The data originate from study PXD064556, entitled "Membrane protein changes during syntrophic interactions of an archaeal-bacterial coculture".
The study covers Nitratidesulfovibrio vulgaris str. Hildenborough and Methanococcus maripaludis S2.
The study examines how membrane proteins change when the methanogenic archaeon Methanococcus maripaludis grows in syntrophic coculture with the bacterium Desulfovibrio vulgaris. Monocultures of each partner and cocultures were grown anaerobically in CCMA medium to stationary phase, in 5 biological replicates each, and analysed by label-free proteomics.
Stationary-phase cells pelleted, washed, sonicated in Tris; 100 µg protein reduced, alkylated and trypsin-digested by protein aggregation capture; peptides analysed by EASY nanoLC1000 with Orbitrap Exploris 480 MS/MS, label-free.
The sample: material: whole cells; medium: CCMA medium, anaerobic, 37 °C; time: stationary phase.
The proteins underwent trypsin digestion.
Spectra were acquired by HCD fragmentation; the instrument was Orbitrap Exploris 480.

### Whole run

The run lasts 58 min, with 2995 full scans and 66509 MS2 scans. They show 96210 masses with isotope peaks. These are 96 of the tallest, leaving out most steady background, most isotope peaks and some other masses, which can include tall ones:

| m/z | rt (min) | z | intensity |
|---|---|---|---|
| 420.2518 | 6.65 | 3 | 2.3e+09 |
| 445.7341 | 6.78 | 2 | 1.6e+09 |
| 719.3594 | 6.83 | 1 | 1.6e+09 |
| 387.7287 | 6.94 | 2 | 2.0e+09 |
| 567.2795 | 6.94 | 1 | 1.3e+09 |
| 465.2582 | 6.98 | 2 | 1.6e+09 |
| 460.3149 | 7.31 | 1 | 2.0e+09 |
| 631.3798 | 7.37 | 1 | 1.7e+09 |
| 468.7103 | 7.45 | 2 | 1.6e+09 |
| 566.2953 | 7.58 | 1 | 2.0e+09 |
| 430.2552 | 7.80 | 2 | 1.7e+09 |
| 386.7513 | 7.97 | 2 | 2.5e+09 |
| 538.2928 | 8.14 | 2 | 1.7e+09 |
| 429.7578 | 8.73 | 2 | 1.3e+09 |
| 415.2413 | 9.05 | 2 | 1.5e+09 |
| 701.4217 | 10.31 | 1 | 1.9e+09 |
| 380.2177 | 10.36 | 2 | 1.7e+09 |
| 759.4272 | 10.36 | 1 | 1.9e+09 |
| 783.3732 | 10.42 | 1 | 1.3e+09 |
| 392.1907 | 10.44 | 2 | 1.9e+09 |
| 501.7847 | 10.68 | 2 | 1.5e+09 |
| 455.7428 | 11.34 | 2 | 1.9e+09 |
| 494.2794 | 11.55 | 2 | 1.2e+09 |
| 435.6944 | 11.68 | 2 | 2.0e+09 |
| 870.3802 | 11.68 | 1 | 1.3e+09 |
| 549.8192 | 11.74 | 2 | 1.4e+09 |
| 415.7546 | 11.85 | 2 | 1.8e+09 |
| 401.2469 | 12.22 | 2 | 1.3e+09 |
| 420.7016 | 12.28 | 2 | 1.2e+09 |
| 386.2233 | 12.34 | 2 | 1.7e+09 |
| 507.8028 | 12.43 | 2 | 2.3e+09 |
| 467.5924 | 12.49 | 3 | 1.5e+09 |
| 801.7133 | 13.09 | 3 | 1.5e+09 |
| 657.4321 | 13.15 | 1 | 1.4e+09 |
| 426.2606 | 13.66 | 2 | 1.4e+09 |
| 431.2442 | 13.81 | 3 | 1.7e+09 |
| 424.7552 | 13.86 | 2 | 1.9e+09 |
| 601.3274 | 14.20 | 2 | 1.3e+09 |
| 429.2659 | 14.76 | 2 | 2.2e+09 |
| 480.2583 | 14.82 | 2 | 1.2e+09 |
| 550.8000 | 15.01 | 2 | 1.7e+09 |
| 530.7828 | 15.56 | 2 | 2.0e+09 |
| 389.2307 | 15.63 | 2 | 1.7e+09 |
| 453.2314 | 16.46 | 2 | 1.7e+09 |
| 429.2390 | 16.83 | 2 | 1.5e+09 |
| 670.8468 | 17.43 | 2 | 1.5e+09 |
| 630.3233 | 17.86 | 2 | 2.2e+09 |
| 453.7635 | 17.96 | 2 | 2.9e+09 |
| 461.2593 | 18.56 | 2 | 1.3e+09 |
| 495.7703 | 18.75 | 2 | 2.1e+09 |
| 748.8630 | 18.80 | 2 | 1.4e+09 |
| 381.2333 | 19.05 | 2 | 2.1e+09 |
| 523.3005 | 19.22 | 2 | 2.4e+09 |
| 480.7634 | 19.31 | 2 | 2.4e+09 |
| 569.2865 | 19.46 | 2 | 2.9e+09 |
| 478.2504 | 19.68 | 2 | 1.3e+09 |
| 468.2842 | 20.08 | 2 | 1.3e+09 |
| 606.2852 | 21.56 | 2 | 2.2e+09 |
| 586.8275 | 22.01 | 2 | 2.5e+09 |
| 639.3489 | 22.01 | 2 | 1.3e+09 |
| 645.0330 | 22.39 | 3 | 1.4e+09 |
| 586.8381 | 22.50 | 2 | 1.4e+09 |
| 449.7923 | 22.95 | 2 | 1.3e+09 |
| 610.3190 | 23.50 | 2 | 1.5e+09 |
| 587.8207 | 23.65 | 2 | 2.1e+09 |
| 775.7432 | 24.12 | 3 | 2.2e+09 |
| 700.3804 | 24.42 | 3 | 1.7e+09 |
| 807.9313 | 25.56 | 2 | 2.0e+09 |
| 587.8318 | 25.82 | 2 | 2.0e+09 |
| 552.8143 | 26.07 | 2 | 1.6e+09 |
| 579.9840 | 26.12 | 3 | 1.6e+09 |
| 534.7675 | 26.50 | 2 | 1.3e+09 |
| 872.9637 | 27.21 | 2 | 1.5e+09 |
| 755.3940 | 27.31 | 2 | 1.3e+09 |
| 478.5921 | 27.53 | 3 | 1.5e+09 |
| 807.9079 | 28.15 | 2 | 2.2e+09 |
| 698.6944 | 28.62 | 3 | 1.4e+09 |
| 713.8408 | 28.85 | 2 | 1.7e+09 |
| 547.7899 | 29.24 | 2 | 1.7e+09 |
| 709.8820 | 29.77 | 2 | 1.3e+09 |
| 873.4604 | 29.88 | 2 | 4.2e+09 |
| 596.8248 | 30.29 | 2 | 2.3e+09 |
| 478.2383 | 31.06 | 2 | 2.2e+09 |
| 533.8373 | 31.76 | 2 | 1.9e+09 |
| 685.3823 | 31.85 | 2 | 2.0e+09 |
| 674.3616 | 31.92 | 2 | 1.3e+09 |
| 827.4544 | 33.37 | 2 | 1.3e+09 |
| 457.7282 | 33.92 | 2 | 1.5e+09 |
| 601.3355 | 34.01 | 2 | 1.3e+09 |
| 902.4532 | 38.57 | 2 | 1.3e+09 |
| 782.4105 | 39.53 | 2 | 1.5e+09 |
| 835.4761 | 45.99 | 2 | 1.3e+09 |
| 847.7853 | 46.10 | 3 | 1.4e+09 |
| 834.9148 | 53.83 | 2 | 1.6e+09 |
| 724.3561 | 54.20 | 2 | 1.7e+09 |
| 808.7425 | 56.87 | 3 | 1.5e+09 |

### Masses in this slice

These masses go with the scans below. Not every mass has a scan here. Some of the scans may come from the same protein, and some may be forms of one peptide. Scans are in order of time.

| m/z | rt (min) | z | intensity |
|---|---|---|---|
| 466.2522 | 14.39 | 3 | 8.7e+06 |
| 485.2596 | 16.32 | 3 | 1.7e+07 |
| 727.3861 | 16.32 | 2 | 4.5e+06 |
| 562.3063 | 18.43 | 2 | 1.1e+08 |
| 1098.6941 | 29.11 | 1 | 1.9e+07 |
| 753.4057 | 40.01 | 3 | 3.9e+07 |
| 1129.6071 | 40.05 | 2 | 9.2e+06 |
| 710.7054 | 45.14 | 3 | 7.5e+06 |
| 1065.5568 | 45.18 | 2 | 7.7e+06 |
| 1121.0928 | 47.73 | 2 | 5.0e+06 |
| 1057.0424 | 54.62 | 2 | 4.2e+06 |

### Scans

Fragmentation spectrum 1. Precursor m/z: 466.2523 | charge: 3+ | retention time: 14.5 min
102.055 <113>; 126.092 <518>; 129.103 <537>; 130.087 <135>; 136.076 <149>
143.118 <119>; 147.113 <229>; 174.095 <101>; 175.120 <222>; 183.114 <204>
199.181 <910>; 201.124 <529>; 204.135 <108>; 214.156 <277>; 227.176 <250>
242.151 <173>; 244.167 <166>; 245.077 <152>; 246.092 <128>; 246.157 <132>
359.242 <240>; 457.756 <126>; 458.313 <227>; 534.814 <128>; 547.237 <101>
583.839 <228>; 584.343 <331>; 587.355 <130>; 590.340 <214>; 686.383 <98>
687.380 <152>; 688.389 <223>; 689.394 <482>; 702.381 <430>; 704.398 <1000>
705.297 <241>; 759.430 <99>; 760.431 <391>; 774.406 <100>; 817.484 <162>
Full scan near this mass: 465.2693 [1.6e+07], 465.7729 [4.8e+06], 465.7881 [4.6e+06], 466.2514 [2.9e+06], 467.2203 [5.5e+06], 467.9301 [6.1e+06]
Match: KDSKLSVDDVYK [0.60]
Protein: Amino acid ABC transporter, periplasmic amino acid-binding protein (DVU_0386, Q72F29, Nitratidesulfovibrio vulgaris), if the peptide is right
Peak annotations:
102.055 <113> "?"; 126.092 <518> "?"; 129.103 <537> "y1-H2O"; 130.087 <135> "y1-NH3"; 136.076 <149> "imm(Y)"
143.118 <119> "?"; 147.113 <229> "y1"; 174.095 <101> "?"; 175.120 <222> "?"; 183.114 <204> "?"
199.181 <910> "?"; 201.124 <529> "?"; 204.135 <108> "?"; 214.156 <277> "?"; 227.176 <250> "?"
242.151 <173> "?"; 244.167 <166> "?"; 245.077 <152> "?"; 246.092 <128> "?"; 246.157 <132> "?"
359.242 <240> "?"; 457.756 <126> "?"; 458.313 <227> "?"; 534.814 <128> "?"; 547.237 <101> "?"
583.839 <228> "?"; 584.343 <331> "?"; 587.355 <130> "?"; 590.340 <214> "?"; 686.383 <98> "?"
687.380 <152> "?"; 688.389 <223> "?"; 689.394 <482> "?"; 702.381 <430> "?"; 704.398 <1000> "?"
705.297 <241> "?"; 759.430 <99> "?"; 760.431 <391> "?"; 774.406 <100> "?"; 817.484 <162> "?"

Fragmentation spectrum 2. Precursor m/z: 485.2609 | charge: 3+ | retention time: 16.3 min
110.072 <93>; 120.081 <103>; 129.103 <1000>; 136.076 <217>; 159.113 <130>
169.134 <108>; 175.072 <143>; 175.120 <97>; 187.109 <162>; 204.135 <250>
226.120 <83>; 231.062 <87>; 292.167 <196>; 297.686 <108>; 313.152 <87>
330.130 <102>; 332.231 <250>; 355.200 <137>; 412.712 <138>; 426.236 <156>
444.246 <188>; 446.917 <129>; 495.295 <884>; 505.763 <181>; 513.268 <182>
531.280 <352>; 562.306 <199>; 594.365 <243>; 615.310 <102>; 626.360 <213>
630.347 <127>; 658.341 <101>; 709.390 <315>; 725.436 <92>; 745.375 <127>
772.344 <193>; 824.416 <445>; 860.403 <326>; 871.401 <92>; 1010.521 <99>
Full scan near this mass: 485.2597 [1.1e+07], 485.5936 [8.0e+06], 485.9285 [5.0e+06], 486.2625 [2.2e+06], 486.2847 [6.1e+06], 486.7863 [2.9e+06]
Match: DSKLSVDDVYKGK [0.99]
Protein: Amino acid ABC transporter, periplasmic amino acid-binding protein (DVU_0386, Q72F29, Nitratidesulfovibrio vulgaris)
Peak annotations:
110.072 <93> "?"; 120.081 <103> "?"; 129.103 <1000> "y1-H2O"; 136.076 <217> "imm(Y)"; 159.113 <130> "?"
169.134 <108> "?"; 175.072 <143> "a2"; 175.120 <97> "?"; 187.109 <162> "y2-NH3"; 204.135 <250> "y2"
226.120 <83> "?"; 231.062 <87> "internal-DD"; 292.167 <196> "internal-YK"; 297.686 <108> "y5²⁺"; 313.152 <87> "b3-H2O"
330.130 <102> "internal-VDD"; 332.231 <250> "y3"; 355.200 <137> "y6²⁺"; 412.712 <138> "y7²⁺"; 426.236 <156> "b4-H2O"
444.246 <188> "b4"; 446.917 <129> "y12³⁺"; 495.295 <884> "y4"; 505.763 <181> "y9²⁺"; 513.268 <182> "b5-H2O"
531.280 <352> "b5"; 562.306 <199> "y10²⁺"; 594.365 <243> "y5"; 615.310 <102> "?"; 626.360 <213> "y11²⁺"
630.347 <127> "b6"; 658.341 <101> "?"; 709.390 <315> "y6"; 725.436 <92> "?"; 745.375 <127> "b7"
772.344 <193> "?"; 824.416 <445> "y7"; 860.403 <326> "b8"; 871.401 <92> "?"; 1010.521 <99> "y9"

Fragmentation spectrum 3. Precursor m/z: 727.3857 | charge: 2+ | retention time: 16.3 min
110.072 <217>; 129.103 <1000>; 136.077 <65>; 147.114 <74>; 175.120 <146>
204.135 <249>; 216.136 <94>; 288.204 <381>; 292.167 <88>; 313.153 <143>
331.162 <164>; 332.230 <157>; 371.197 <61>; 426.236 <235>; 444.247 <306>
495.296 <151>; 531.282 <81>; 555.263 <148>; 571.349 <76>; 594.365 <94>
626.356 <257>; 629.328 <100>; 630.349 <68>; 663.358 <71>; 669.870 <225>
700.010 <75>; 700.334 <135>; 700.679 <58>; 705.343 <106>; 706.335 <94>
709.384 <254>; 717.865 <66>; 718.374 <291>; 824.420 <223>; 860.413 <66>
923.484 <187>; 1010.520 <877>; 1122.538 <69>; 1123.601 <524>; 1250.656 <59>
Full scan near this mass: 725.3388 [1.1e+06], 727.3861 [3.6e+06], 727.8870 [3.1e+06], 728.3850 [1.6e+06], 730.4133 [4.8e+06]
Same neutral mass as scan 2, at another charge and at about the same time. The peaks in common include that scan's y2, y3, y4, y5, y6, y7, y9 and y11²⁺.
Match: DSKLSVDDVYKGK [0.99]
Protein: Amino acid ABC transporter, periplasmic amino acid-binding protein (DVU_0386, Q72F29, Nitratidesulfovibrio vulgaris)
Peak annotations:
110.072 <217> "?"; 129.103 <1000> "y1-H2O"; 136.077 <65> "imm(Y)"; 147.114 <74> "y1"; 175.120 <146> "?"
204.135 <249> "y2"; 216.136 <94> "internal-SK"; 288.204 <381> "?"; 292.167 <88> "internal-YK"; 313.153 <143> "b3-H2O"
331.162 <164> "b3"; 332.230 <157> "y3"; 371.197 <61> "?"; 426.236 <235> "b4-H2O"; 444.247 <306> "b4"
495.296 <151> "y4"; 531.282 <81> "b5"; 555.263 <148> "?"; 571.349 <76> "?"; 594.365 <94> "y5"
626.356 <257> "y11²⁺"; 629.328 <100> "?"; 630.349 <68> "b6"; 663.358 <71> "?"; 669.870 <225> "y12²⁺"
700.010 <75> "?"; 700.334 <135> "?"; 700.679 <58> "?"; 705.343 <106> "?"; 706.335 <94> "?"
709.384 <254> "y6"; 717.865 <66> "?"; 718.374 <291> "precursor-H2O²⁺"; 824.420 <223> "y7"; 860.413 <66> "b8"
923.484 <187> "y8"; 1010.520 <877> "y9"; 1122.538 <69> "b10"; 1123.601 <524> "y10"; 1250.656 <59> "?"

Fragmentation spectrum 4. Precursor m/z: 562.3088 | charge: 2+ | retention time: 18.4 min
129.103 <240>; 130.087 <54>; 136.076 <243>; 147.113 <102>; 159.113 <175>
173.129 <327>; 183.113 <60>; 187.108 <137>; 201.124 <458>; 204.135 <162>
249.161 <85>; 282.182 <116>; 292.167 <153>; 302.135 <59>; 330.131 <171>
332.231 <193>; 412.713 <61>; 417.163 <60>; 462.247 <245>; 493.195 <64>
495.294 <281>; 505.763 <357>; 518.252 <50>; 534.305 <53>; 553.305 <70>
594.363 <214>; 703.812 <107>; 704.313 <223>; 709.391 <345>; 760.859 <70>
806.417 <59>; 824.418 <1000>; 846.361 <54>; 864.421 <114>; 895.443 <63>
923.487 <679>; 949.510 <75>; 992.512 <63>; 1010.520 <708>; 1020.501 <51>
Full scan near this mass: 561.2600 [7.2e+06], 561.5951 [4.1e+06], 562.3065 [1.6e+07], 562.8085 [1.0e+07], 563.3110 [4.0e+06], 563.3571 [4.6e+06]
Against scan 3, the neutral mass is about 330.15 Da lighter. Recurring here: scan 3's y2, y3, y4, y5, y6, y7, y8 and y9. Moved by the same mass: that scan's b5 to 201.124 (b2 here).
Match: LSVDDVYKGK [0.99]
Protein: Amino acid ABC transporter, periplasmic amino acid-binding protein (DVU_0386, Q72F29, Nitratidesulfovibrio vulgaris)
Peak annotations:
129.103 <240> "y1-H2O"; 130.087 <54> "y1-NH3"; 136.076 <243> "imm(Y)"; 147.113 <102> "y1"; 159.113 <175> "?"
173.129 <327> "a2"; 183.113 <60> "b2-H2O"; 187.108 <137> "y2-NH3"; 201.124 <458> "b2"; 204.135 <162> "y2"
249.161 <85> "?"; 282.182 <116> "b3-H2O"; 292.167 <153> "internal-YK"; 302.135 <59> "internal-SVD"; 330.131 <171> "internal-VDD"
332.231 <193> "y3"; 412.713 <61> "y7²⁺"; 417.163 <60> "internal-SVDD"; 462.247 <245> "y8²⁺"; 493.195 <64> "internal-DDVY"
495.294 <281> "y4"; 505.763 <357> "y9²⁺"; 518.252 <50> "?"; 534.305 <53> "?"; 553.305 <70> "precursor-H2O²⁺"
594.363 <214> "y5"; 703.812 <107> "?"; 704.313 <223> "?"; 709.391 <345> "y6"; 760.859 <70> "?"
806.417 <59> "?"; 824.418 <1000> "y7"; 846.361 <54> "?"; 864.421 <114> "?"; 895.443 <63> "?"
923.487 <679> "y8"; 949.510 <75> "?"; 992.512 <63> "y9-H2O"; 1010.520 <708> "y9"; 1020.501 <51> "?"

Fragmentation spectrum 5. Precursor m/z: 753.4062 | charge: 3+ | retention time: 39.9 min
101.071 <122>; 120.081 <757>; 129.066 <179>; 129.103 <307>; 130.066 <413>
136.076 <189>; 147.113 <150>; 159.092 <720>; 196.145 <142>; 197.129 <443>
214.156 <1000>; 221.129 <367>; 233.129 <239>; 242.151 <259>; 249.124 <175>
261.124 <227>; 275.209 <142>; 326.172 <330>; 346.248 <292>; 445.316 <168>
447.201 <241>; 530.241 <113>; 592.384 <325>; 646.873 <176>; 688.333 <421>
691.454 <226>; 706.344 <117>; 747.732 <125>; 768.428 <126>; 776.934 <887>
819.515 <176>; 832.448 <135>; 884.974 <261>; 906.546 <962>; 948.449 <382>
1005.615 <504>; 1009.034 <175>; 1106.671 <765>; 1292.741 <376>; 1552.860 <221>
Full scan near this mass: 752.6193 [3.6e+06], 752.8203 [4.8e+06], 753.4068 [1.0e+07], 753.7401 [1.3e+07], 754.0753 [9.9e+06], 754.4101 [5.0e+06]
Match: QITFSEPYWTVSQVFVAKK [0.99]
Protein: Amino acid ABC transporter, periplasmic amino acid-binding protein (DVU_0386, Q72F29, Nitratidesulfovibrio vulgaris)
Peak annotations:
101.071 <122> "a1"; 120.081 <757> "imm(F)"; 129.066 <179> "?"; 129.103 <307> "y1-H2O"; 130.066 <413> "?"
136.076 <189> "imm(Y)"; 147.113 <150> "y1"; 159.092 <720> "imm(W)"; 196.145 <142> "?"; 197.129 <443> "?"
214.156 <1000> "a2"; 221.129 <367> "internal-TF-CO"; 233.129 <239> "internal-PY-CO"; 242.151 <259> "b2"; 249.124 <175> "internal-TF"
261.124 <227> "internal-PY"; 275.209 <142> "y2"; 326.172 <330> "b3-NH3"; 346.248 <292> "y3"; 445.316 <168> "y4"
447.201 <241> "?"; 530.241 <113> "?"; 592.384 <325> "y5"; 646.873 <176> "y11²⁺"; 688.333 <421> "b6-H2O"
691.454 <226> "y6"; 706.344 <117> "b6"; 747.732 <125> "precursor-NH3³⁺"; 768.428 <126> "y13-NH3²⁺"; 776.934 <887> "y13²⁺"
819.515 <176> "y7"; 832.448 <135> "y14-H2O²⁺"; 884.974 <261> "y15²⁺"; 906.546 <962> "y8"; 948.449 <382> "b8-H2O"
1005.615 <504> "y9"; 1009.034 <175> "y17²⁺"; 1106.671 <765> "y10"; 1292.741 <376> "y11"; 1552.860 <221> "y13"

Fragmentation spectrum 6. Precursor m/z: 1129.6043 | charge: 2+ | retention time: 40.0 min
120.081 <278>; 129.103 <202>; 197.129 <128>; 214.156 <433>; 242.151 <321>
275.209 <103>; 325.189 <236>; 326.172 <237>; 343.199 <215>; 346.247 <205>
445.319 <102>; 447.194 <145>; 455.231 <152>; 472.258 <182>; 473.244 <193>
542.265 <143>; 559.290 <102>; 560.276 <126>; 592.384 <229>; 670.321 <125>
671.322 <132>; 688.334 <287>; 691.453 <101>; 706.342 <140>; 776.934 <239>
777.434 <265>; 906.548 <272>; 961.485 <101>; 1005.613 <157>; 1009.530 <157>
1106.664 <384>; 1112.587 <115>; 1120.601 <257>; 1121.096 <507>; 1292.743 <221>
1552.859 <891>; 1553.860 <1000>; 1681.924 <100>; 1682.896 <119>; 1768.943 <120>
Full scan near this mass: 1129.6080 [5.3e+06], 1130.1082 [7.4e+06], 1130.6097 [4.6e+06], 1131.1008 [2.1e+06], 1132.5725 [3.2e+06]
Same neutral mass as scan 5, at another charge and at about the same time. Shared peaks include scan 5's y5, y6, y8, y9, y10, y11, y13 and y13²⁺.
Match: QITFSEPYWTVSQVFVAKK [0.99]
Protein: Amino acid ABC transporter, periplasmic amino acid-binding protein (DVU_0386, Q72F29, Nitratidesulfovibrio vulgaris)
Peak annotations:
120.081 <278> "imm(F)"; 129.103 <202> "y1-H2O"; 197.129 <128> "?"; 214.156 <433> "a2"; 242.151 <321> "b2"
275.209 <103> "y2"; 325.189 <236> "b3-H2O"; 326.172 <237> "b3-NH3"; 343.199 <215> "b3"; 346.247 <205> "y3"
445.319 <102> "y4"; 447.194 <145> "?"; 455.231 <152> "?"; 472.258 <182> "b4-H2O"; 473.244 <193> "b4-NH3"
542.265 <143> "?"; 559.290 <102> "b5-H2O"; 560.276 <126> "b5-NH3"; 592.384 <229> "y5"; 670.321 <125> "?"
671.322 <132> "?"; 688.334 <287> "b6-H2O"; 691.453 <101> "y6"; 706.342 <140> "b6"; 776.934 <239> "y13²⁺"
777.434 <265> "y13²⁺+i"; 906.548 <272> "y8"; 961.485 <101> "?"; 1005.613 <157> "y9"; 1009.530 <157> "?"
1106.664 <384> "y10"; 1112.587 <115> "?"; 1120.601 <257> "precursor-H2O²⁺"; 1121.096 <507> "precursor-NH3²⁺"; 1292.743 <221> "y11"
1552.859 <891> "y13"; 1553.860 <1000> "y13+i"; 1681.924 <100> "?"; 1682.896 <119> "?"; 1768.943 <120> "y15"

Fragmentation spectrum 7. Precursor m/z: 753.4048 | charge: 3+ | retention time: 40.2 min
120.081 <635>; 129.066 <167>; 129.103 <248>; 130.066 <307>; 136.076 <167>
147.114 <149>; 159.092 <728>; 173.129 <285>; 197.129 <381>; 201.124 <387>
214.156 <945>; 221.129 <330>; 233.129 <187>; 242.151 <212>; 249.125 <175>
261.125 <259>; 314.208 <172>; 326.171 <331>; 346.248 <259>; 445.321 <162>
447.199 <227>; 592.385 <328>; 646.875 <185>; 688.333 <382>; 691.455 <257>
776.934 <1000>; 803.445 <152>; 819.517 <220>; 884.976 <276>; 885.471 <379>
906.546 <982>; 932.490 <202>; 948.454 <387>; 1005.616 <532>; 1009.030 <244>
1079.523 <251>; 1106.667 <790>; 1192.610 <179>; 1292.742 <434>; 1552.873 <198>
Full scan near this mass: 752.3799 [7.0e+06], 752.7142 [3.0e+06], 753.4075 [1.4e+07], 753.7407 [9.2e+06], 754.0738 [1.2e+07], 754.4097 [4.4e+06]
Same neutral mass as scan 6, in a different charge state and at about the same time. The peaks in common include that scan's y5, y6, y8, y9, y10, y11, y13 and y13²⁺.
Match: QITFSEPYWTVSQVFVAKK [0.99]
Protein: Amino acid ABC transporter, periplasmic amino acid-binding protein (DVU_0386, Q72F29, Nitratidesulfovibrio vulgaris)
Peak annotations:
120.081 <635> "imm(F)"; 129.066 <167> "?"; 129.103 <248> "y1-H2O"; 130.066 <307> "?"; 136.076 <167> "imm(Y)"
147.114 <149> "y1"; 159.092 <728> "imm(W)"; 173.129 <285> "?"; 197.129 <381> "?"; 201.124 <387> "?"
214.156 <945> "a2"; 221.129 <330> "internal-TF-CO"; 233.129 <187> "internal-PY-CO"; 242.151 <212> "b2"; 249.125 <175> "internal-TF"
261.125 <259> "internal-PY"; 314.208 <172> "?"; 326.171 <331> "b3-NH3"; 346.248 <259> "y3"; 445.321 <162> "?"
447.199 <227> "?"; 592.385 <328> "y5"; 646.875 <185> "y11²⁺"; 688.333 <382> "b6-H2O"; 691.455 <257> "y6"
776.934 <1000> "y13²⁺"; 803.445 <152> "?"; 819.517 <220> "y7"; 884.976 <276> "y15²⁺"; 885.471 <379> "y15²⁺+i"
906.546 <982> "y8"; 932.490 <202> "?"; 948.454 <387> "b8-H2O"; 1005.616 <532> "y9"; 1009.030 <244> "y17²⁺"
1079.523 <251> "?"; 1106.667 <790> "y10"; 1192.610 <179> "?"; 1292.742 <434> "y11"; 1552.873 <198> "y13"
Probably mixed in: TVILM[Oxidation]EMINNIAK (2+), giving b2 = 201.124, b3 = 314.208, y7 = 803.445, y8 = 932.490, y9 = 1079.523, y10 = 1192.610

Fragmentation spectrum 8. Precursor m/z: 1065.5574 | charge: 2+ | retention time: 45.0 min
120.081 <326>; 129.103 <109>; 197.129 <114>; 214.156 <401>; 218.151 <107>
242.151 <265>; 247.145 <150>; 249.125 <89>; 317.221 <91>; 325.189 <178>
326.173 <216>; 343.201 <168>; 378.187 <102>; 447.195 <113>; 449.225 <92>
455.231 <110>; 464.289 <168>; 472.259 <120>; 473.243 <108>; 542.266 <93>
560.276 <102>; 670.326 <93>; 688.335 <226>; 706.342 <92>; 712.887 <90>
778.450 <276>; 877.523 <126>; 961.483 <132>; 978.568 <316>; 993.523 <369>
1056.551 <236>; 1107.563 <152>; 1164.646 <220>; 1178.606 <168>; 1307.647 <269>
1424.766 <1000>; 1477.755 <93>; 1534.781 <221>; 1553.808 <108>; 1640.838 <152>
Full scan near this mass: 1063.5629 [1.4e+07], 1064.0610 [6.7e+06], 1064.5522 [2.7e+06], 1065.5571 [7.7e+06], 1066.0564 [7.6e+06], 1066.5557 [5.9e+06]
Compared with scan 7, the neutral mass is about 128.09 Da lighter. Shared peaks include that scan's b2. Shifted by that mass: scan 7's y3 to 218.151 (y2 here), y5 to 464.289 (y4 here), y8 to 778.450 (y7 here), y9 to 877.523 (y8 here), y10 to 978.568 (y9 here).
Match: QITFSEPYWTVSQVFVAK [0.99]
Protein: Amino acid ABC transporter, periplasmic amino acid-binding protein (DVU_0386, Q72F29, Nitratidesulfovibrio vulgaris)
Peak annotations:
120.081 <326> "imm(F)"; 129.103 <109> "y1-H2O"; 197.129 <114> "?"; 214.156 <401> "a2"; 218.151 <107> "y2"
242.151 <265> "b2"; 247.145 <150> "?"; 249.125 <89> "internal-TF"; 317.221 <91> "y3"; 325.189 <178> "b3-H2O"
326.173 <216> "b3-NH3"; 343.201 <168> "b3"; 378.187 <102> "?"; 447.195 <113> "?"; 449.225 <92> "?"
455.231 <110> "?"; 464.289 <168> "y4"; 472.259 <120> "b4-H2O"; 473.243 <108> "b4-NH3"; 542.266 <93> "?"
560.276 <102> "b5-NH3"; 670.326 <93> "?"; 688.335 <226> "b6-H2O"; 706.342 <92> "b6"; 712.887 <90> "y12²⁺"
778.450 <276> "y7"; 877.523 <126> "y8"; 961.483 <132> "?"; 978.568 <316> "y9"; 993.523 <369> "?"
1056.551 <236> "precursor-H2O²⁺"; 1107.563 <152> "?"; 1164.646 <220> "y10"; 1178.606 <168> "?"; 1307.647 <269> "?"
1424.766 <1000> "y12"; 1477.755 <93> "?"; 1534.781 <221> "?"; 1553.808 <108> "y13"; 1640.838 <152> "y14"
Probably mixed in: FVMAFGGIEANPQFTTLMR (2+), giving b2 = 247.145, b3 = 378.187, b4 = 449.225, y8 = 993.523, y9 = 1107.563, y10 = 1178.606, y11 = 1307.647, y13 = 1477.755, y14 = 1534.781

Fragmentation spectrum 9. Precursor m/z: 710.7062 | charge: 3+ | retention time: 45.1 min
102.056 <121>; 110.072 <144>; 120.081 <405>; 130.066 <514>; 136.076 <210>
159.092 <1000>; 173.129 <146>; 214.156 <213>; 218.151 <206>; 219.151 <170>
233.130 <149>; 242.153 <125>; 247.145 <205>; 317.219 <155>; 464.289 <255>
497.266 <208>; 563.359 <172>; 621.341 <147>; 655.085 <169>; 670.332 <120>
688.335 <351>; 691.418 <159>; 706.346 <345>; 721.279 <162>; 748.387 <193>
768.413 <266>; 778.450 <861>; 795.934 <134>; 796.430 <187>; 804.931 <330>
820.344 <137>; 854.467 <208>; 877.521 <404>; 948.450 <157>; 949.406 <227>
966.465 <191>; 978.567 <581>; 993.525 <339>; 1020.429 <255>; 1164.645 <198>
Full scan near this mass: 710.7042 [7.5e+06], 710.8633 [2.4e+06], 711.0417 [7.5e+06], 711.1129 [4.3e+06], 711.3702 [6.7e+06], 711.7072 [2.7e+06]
Same neutral mass as scan 8, in a different charge state and at about the same time. Shared peaks include scan 8's b6, y2, y3, y4, y7, y8, y9 and y10.
Match: QITFSEPYWTVSQVFVAK [0.99]
Protein: Amino acid ABC transporter, periplasmic amino acid-binding protein (DVU_0386, Q72F29, Nitratidesulfovibrio vulgaris)
Peak annotations:
102.056 <121> "imm(E)"; 110.072 <144> "?"; 120.081 <405> "imm(F)"; 130.066 <514> "?"; 136.076 <210> "imm(Y)"
159.092 <1000> "imm(W)"; 173.129 <146> "?"; 214.156 <213> "a2"; 218.151 <206> "y2"; 219.151 <170> "internal-VF-CO"
233.130 <149> "?"; 242.153 <125> "b2"; 247.145 <205> "internal-VF"; 317.219 <155> "y3"; 464.289 <255> "y4"
497.266 <208> "?"; 563.359 <172> "y5"; 621.341 <147> "?"; 655.085 <169> "?"; 670.332 <120> "?"
688.335 <351> "b6-H2O"; 691.418 <159> "y6"; 706.346 <345> "b6"; 721.279 <162> "?"; 748.387 <193> "?"
768.413 <266> "y13-H2O²⁺"; 778.450 <861> "y7"; 795.934 <134> "?"; 796.430 <187> "?"; 804.931 <330> "?"
820.344 <137> "?"; 854.467 <208> "?"; 877.521 <404> "y8"; 948.450 <157> "b8-H2O"; 949.406 <227> "?"
966.465 <191> "b8"; 978.567 <581> "y9"; 993.525 <339> "?"; 1020.429 <255> "?"; 1164.645 <198> "y10"

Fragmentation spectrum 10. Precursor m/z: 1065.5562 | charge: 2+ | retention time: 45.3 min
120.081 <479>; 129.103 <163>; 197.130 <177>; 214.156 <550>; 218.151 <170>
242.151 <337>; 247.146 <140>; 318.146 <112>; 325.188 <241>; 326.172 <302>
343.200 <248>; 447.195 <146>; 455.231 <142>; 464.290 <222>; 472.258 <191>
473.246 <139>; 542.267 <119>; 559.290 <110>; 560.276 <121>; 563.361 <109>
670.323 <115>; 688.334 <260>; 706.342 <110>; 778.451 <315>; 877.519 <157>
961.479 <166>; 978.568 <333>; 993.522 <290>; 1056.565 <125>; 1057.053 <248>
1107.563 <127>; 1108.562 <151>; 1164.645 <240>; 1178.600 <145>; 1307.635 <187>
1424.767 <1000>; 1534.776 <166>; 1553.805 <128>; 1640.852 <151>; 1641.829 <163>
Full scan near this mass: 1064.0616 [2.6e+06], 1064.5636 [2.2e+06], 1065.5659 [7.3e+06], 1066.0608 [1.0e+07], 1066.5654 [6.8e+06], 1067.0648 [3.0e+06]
Same neutral mass as scan 9, in a different charge state and at about the same time. Shared peaks include that scan's b6, y2, y4, y5, y7, y8, y9 and y10.
Match: QITFSEPYWTVSQVFVAK [0.99]
Protein: Amino acid ABC transporter, periplasmic amino acid-binding protein (DVU_0386, Q72F29, Nitratidesulfovibrio vulgaris)
Peak annotations:
120.081 <479> "imm(F)"; 129.103 <163> "y1-H2O"; 197.130 <177> "?"; 214.156 <550> "a2"; 218.151 <170> "y2"
242.151 <337> "b2"; 247.146 <140> "?"; 318.146 <112> "?"; 325.188 <241> "b3-H2O"; 326.172 <302> "b3-NH3"
343.200 <248> "b3"; 447.195 <146> "?"; 455.231 <142> "?"; 464.290 <222> "y4"; 472.258 <191> "b4-H2O"
473.246 <139> "b4-NH3"; 542.267 <119> "?"; 559.290 <110> "b5-H2O"; 560.276 <121> "b5-NH3"; 563.361 <109> "y5"
670.323 <115> "?"; 688.334 <260> "b6-H2O"; 706.342 <110> "b6"; 778.451 <315> "y7"; 877.519 <157> "y8"
961.479 <166> "?"; 978.568 <333> "y9"; 993.522 <290> "?"; 1056.565 <125> "?"; 1057.053 <248> "?"
1107.563 <127> "?"; 1108.562 <151> "?"; 1164.645 <240> "y10"; 1178.600 <145> "?"; 1307.635 <187> "?"
1424.767 <1000> "y12"; 1534.776 <166> "?"; 1553.805 <128> "y13"; 1640.852 <151> "y14"; 1641.829 <163> "?"
Probably mixed in: FVMAFGGIEANPQFTTLMR (2+), giving b2 = 247.146, y8 = 993.522, y9 = 1107.563, y10 = 1178.600, y14 = 1534.776

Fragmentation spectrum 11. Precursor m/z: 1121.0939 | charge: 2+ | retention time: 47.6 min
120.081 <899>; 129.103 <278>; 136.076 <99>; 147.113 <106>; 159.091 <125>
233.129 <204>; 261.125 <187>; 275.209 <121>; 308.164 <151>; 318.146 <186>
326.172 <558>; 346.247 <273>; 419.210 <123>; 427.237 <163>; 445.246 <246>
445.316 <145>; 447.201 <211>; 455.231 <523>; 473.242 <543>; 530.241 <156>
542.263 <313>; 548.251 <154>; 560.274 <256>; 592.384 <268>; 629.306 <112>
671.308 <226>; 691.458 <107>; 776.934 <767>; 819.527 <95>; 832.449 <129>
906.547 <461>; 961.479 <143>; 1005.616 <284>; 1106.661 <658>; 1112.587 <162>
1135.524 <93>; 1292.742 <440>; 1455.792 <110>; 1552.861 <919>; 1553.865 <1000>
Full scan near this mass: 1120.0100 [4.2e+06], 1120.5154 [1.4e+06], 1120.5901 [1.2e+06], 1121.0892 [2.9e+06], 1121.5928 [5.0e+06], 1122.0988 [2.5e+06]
Against scan 7, the neutral mass is about 17.02 Da lighter. Recurring here: that scan's y5, y6, y8, y9, y10, y11, y13 and y13²⁺.
Match: [Gln->pyro-Glu]-QITFSEPYWTVSQVFVAKK [0.99]
Protein: Amino acid ABC transporter, periplasmic amino acid-binding protein (DVU_0386, Q72F29, Nitratidesulfovibrio vulgaris)
Peak annotations:
120.081 <899> "imm(F)"; 129.103 <278> "y1-H2O"; 136.076 <99> "imm(Y)"; 147.113 <106> "y1"; 159.091 <125> "imm(W)"
233.129 <204> "internal-PY-CO"; 261.125 <187> "internal-PY"; 275.209 <121> "y2"; 308.164 <151> "b3-H2O"; 318.146 <186> "?"
326.172 <558> "b3"; 346.247 <273> "y3"; 419.210 <123> "?"; 427.237 <163> "?"; 445.246 <246> "a4"
445.316 <145> "y4"; 447.201 <211> "?"; 455.231 <523> "b4-H2O"; 473.242 <543> "b4"; 530.241 <156> "?"
542.263 <313> "b5-H2O"; 548.251 <154> "internal-PYWT"; 560.274 <256> "b5"; 592.384 <268> "y5"; 629.306 <112> "?"
671.308 <226> "b6-H2O"; 691.458 <107> "y6"; 776.934 <767> "y13²⁺"; 819.527 <95> "?"; 832.449 <129> "y14-H2O²⁺"
906.547 <461> "y8"; 961.479 <143> "?"; 1005.616 <284> "y9"; 1106.661 <658> "y10"; 1112.587 <162> "?"
1135.524 <93> "b9"; 1292.742 <440> "y11"; 1455.792 <110> "?"; 1552.861 <919> "y13"; 1553.865 <1000> "y13+i"

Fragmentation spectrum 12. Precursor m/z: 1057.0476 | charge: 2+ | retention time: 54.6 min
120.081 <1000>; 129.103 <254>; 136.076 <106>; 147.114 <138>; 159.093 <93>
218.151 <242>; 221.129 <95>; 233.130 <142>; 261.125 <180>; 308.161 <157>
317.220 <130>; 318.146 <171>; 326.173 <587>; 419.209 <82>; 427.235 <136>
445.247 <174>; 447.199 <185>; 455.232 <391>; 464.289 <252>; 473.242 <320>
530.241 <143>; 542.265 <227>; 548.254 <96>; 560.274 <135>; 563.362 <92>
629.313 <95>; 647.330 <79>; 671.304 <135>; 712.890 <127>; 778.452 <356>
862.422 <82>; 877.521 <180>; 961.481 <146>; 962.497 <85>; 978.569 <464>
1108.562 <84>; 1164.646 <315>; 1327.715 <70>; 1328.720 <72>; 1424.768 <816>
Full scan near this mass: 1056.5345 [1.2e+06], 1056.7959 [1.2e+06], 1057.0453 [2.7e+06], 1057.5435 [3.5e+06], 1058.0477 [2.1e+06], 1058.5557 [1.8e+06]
Relative to scan 9, the neutral mass is about 17.02 Da lighter. Recurring here: that scan's y2, y3, y4, y5, y7, y8, y9 and y10.
Match: [Gln->pyro-Glu]-QITFSEPYWTVSQVFVAK [0.99]
Protein: Amino acid ABC transporter, periplasmic amino acid-binding protein (DVU_0386, Q72F29, Nitratidesulfovibrio vulgaris)
Peak annotations:
120.081 <1000> "imm(F)"; 129.103 <254> "y1-H2O"; 136.076 <106> "imm(Y)"; 147.114 <138> "y1"; 159.093 <93> "imm(W)"
218.151 <242> "y2"; 221.129 <95> "?"; 233.130 <142> "internal-PY-CO"; 261.125 <180> "internal-PY"; 308.161 <157> "b3-H2O"
317.220 <130> "y3"; 318.146 <171> "?"; 326.173 <587> "b3"; 419.209 <82> "?"; 427.235 <136> "?"
445.247 <174> "a4"; 447.199 <185> "?"; 455.232 <391> "b4-H2O"; 464.289 <252> "y4"; 473.242 <320> "b4"
530.241 <143> "?"; 542.265 <227> "b5-H2O"; 548.254 <96> "internal-PYWT"; 560.274 <135> "b5"; 563.362 <92> "y5"
629.313 <95> "?"; 647.330 <79> "?"; 671.304 <135> "b6-H2O"; 712.890 <127> "y12²⁺"; 778.452 <356> "y7"
862.422 <82> "?"; 877.521 <180> "y8"; 961.481 <146> "?"; 962.497 <85> "?"; 978.569 <464> "y9"
1108.562 <84> "?"; 1164.646 <315> "y10"; 1327.715 <70> "y11"; 1328.720 <72> "y11+i"; 1424.768 <816> "y12"

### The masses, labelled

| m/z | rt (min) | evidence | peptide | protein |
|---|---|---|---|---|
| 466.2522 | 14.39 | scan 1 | KDSKLSVDDVYK (uncertain) | Amino acid ABC transporter, periplasmic amino acid-binding protein (Q72F29), if the peptide is right |
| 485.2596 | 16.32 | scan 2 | DSKLSVDDVYKGK | Amino acid ABC transporter, periplasmic amino acid-binding protein (Q72F29) |
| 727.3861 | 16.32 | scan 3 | DSKLSVDDVYKGK | Amino acid ABC transporter, periplasmic amino acid-binding protein (Q72F29) |
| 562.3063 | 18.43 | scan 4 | LSVDDVYKGK | Amino acid ABC transporter, periplasmic amino acid-binding protein (Q72F29) |
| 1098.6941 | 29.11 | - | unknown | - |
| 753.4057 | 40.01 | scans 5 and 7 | QITFSEPYWTVSQVFVAKK | Amino acid ABC transporter, periplasmic amino acid-binding protein (Q72F29) |
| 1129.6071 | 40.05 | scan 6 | QITFSEPYWTVSQVFVAKK | Amino acid ABC transporter, periplasmic amino acid-binding protein (Q72F29) |
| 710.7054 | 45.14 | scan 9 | QITFSEPYWTVSQVFVAK | Amino acid ABC transporter, periplasmic amino acid-binding protein (Q72F29) |
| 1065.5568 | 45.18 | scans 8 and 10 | QITFSEPYWTVSQVFVAK | Amino acid ABC transporter, periplasmic amino acid-binding protein (Q72F29) |
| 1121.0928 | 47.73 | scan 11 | [Gln->pyro-Glu]-QITFSEPYWTVSQVFVAKK | Amino acid ABC transporter, periplasmic amino acid-binding protein (Q72F29) |
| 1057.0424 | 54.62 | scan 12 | [Gln->pyro-Glu]-QITFSEPYWTVSQVFVAK | Amino acid ABC transporter, periplasmic amino acid-binding protein (Q72F29) |

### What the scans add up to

- Scans 2, 3, 4, 5, 6, 7, 8, 9, 10, 11 and 12: 4 peptides of Amino acid ABC transporter, periplasmic amino acid-binding protein (DVU_0386, Q72F29, Nitratidesulfovibrio vulgaris). These scans cover residues 102-133 of its 249 residues. Scan 1 may belong here too.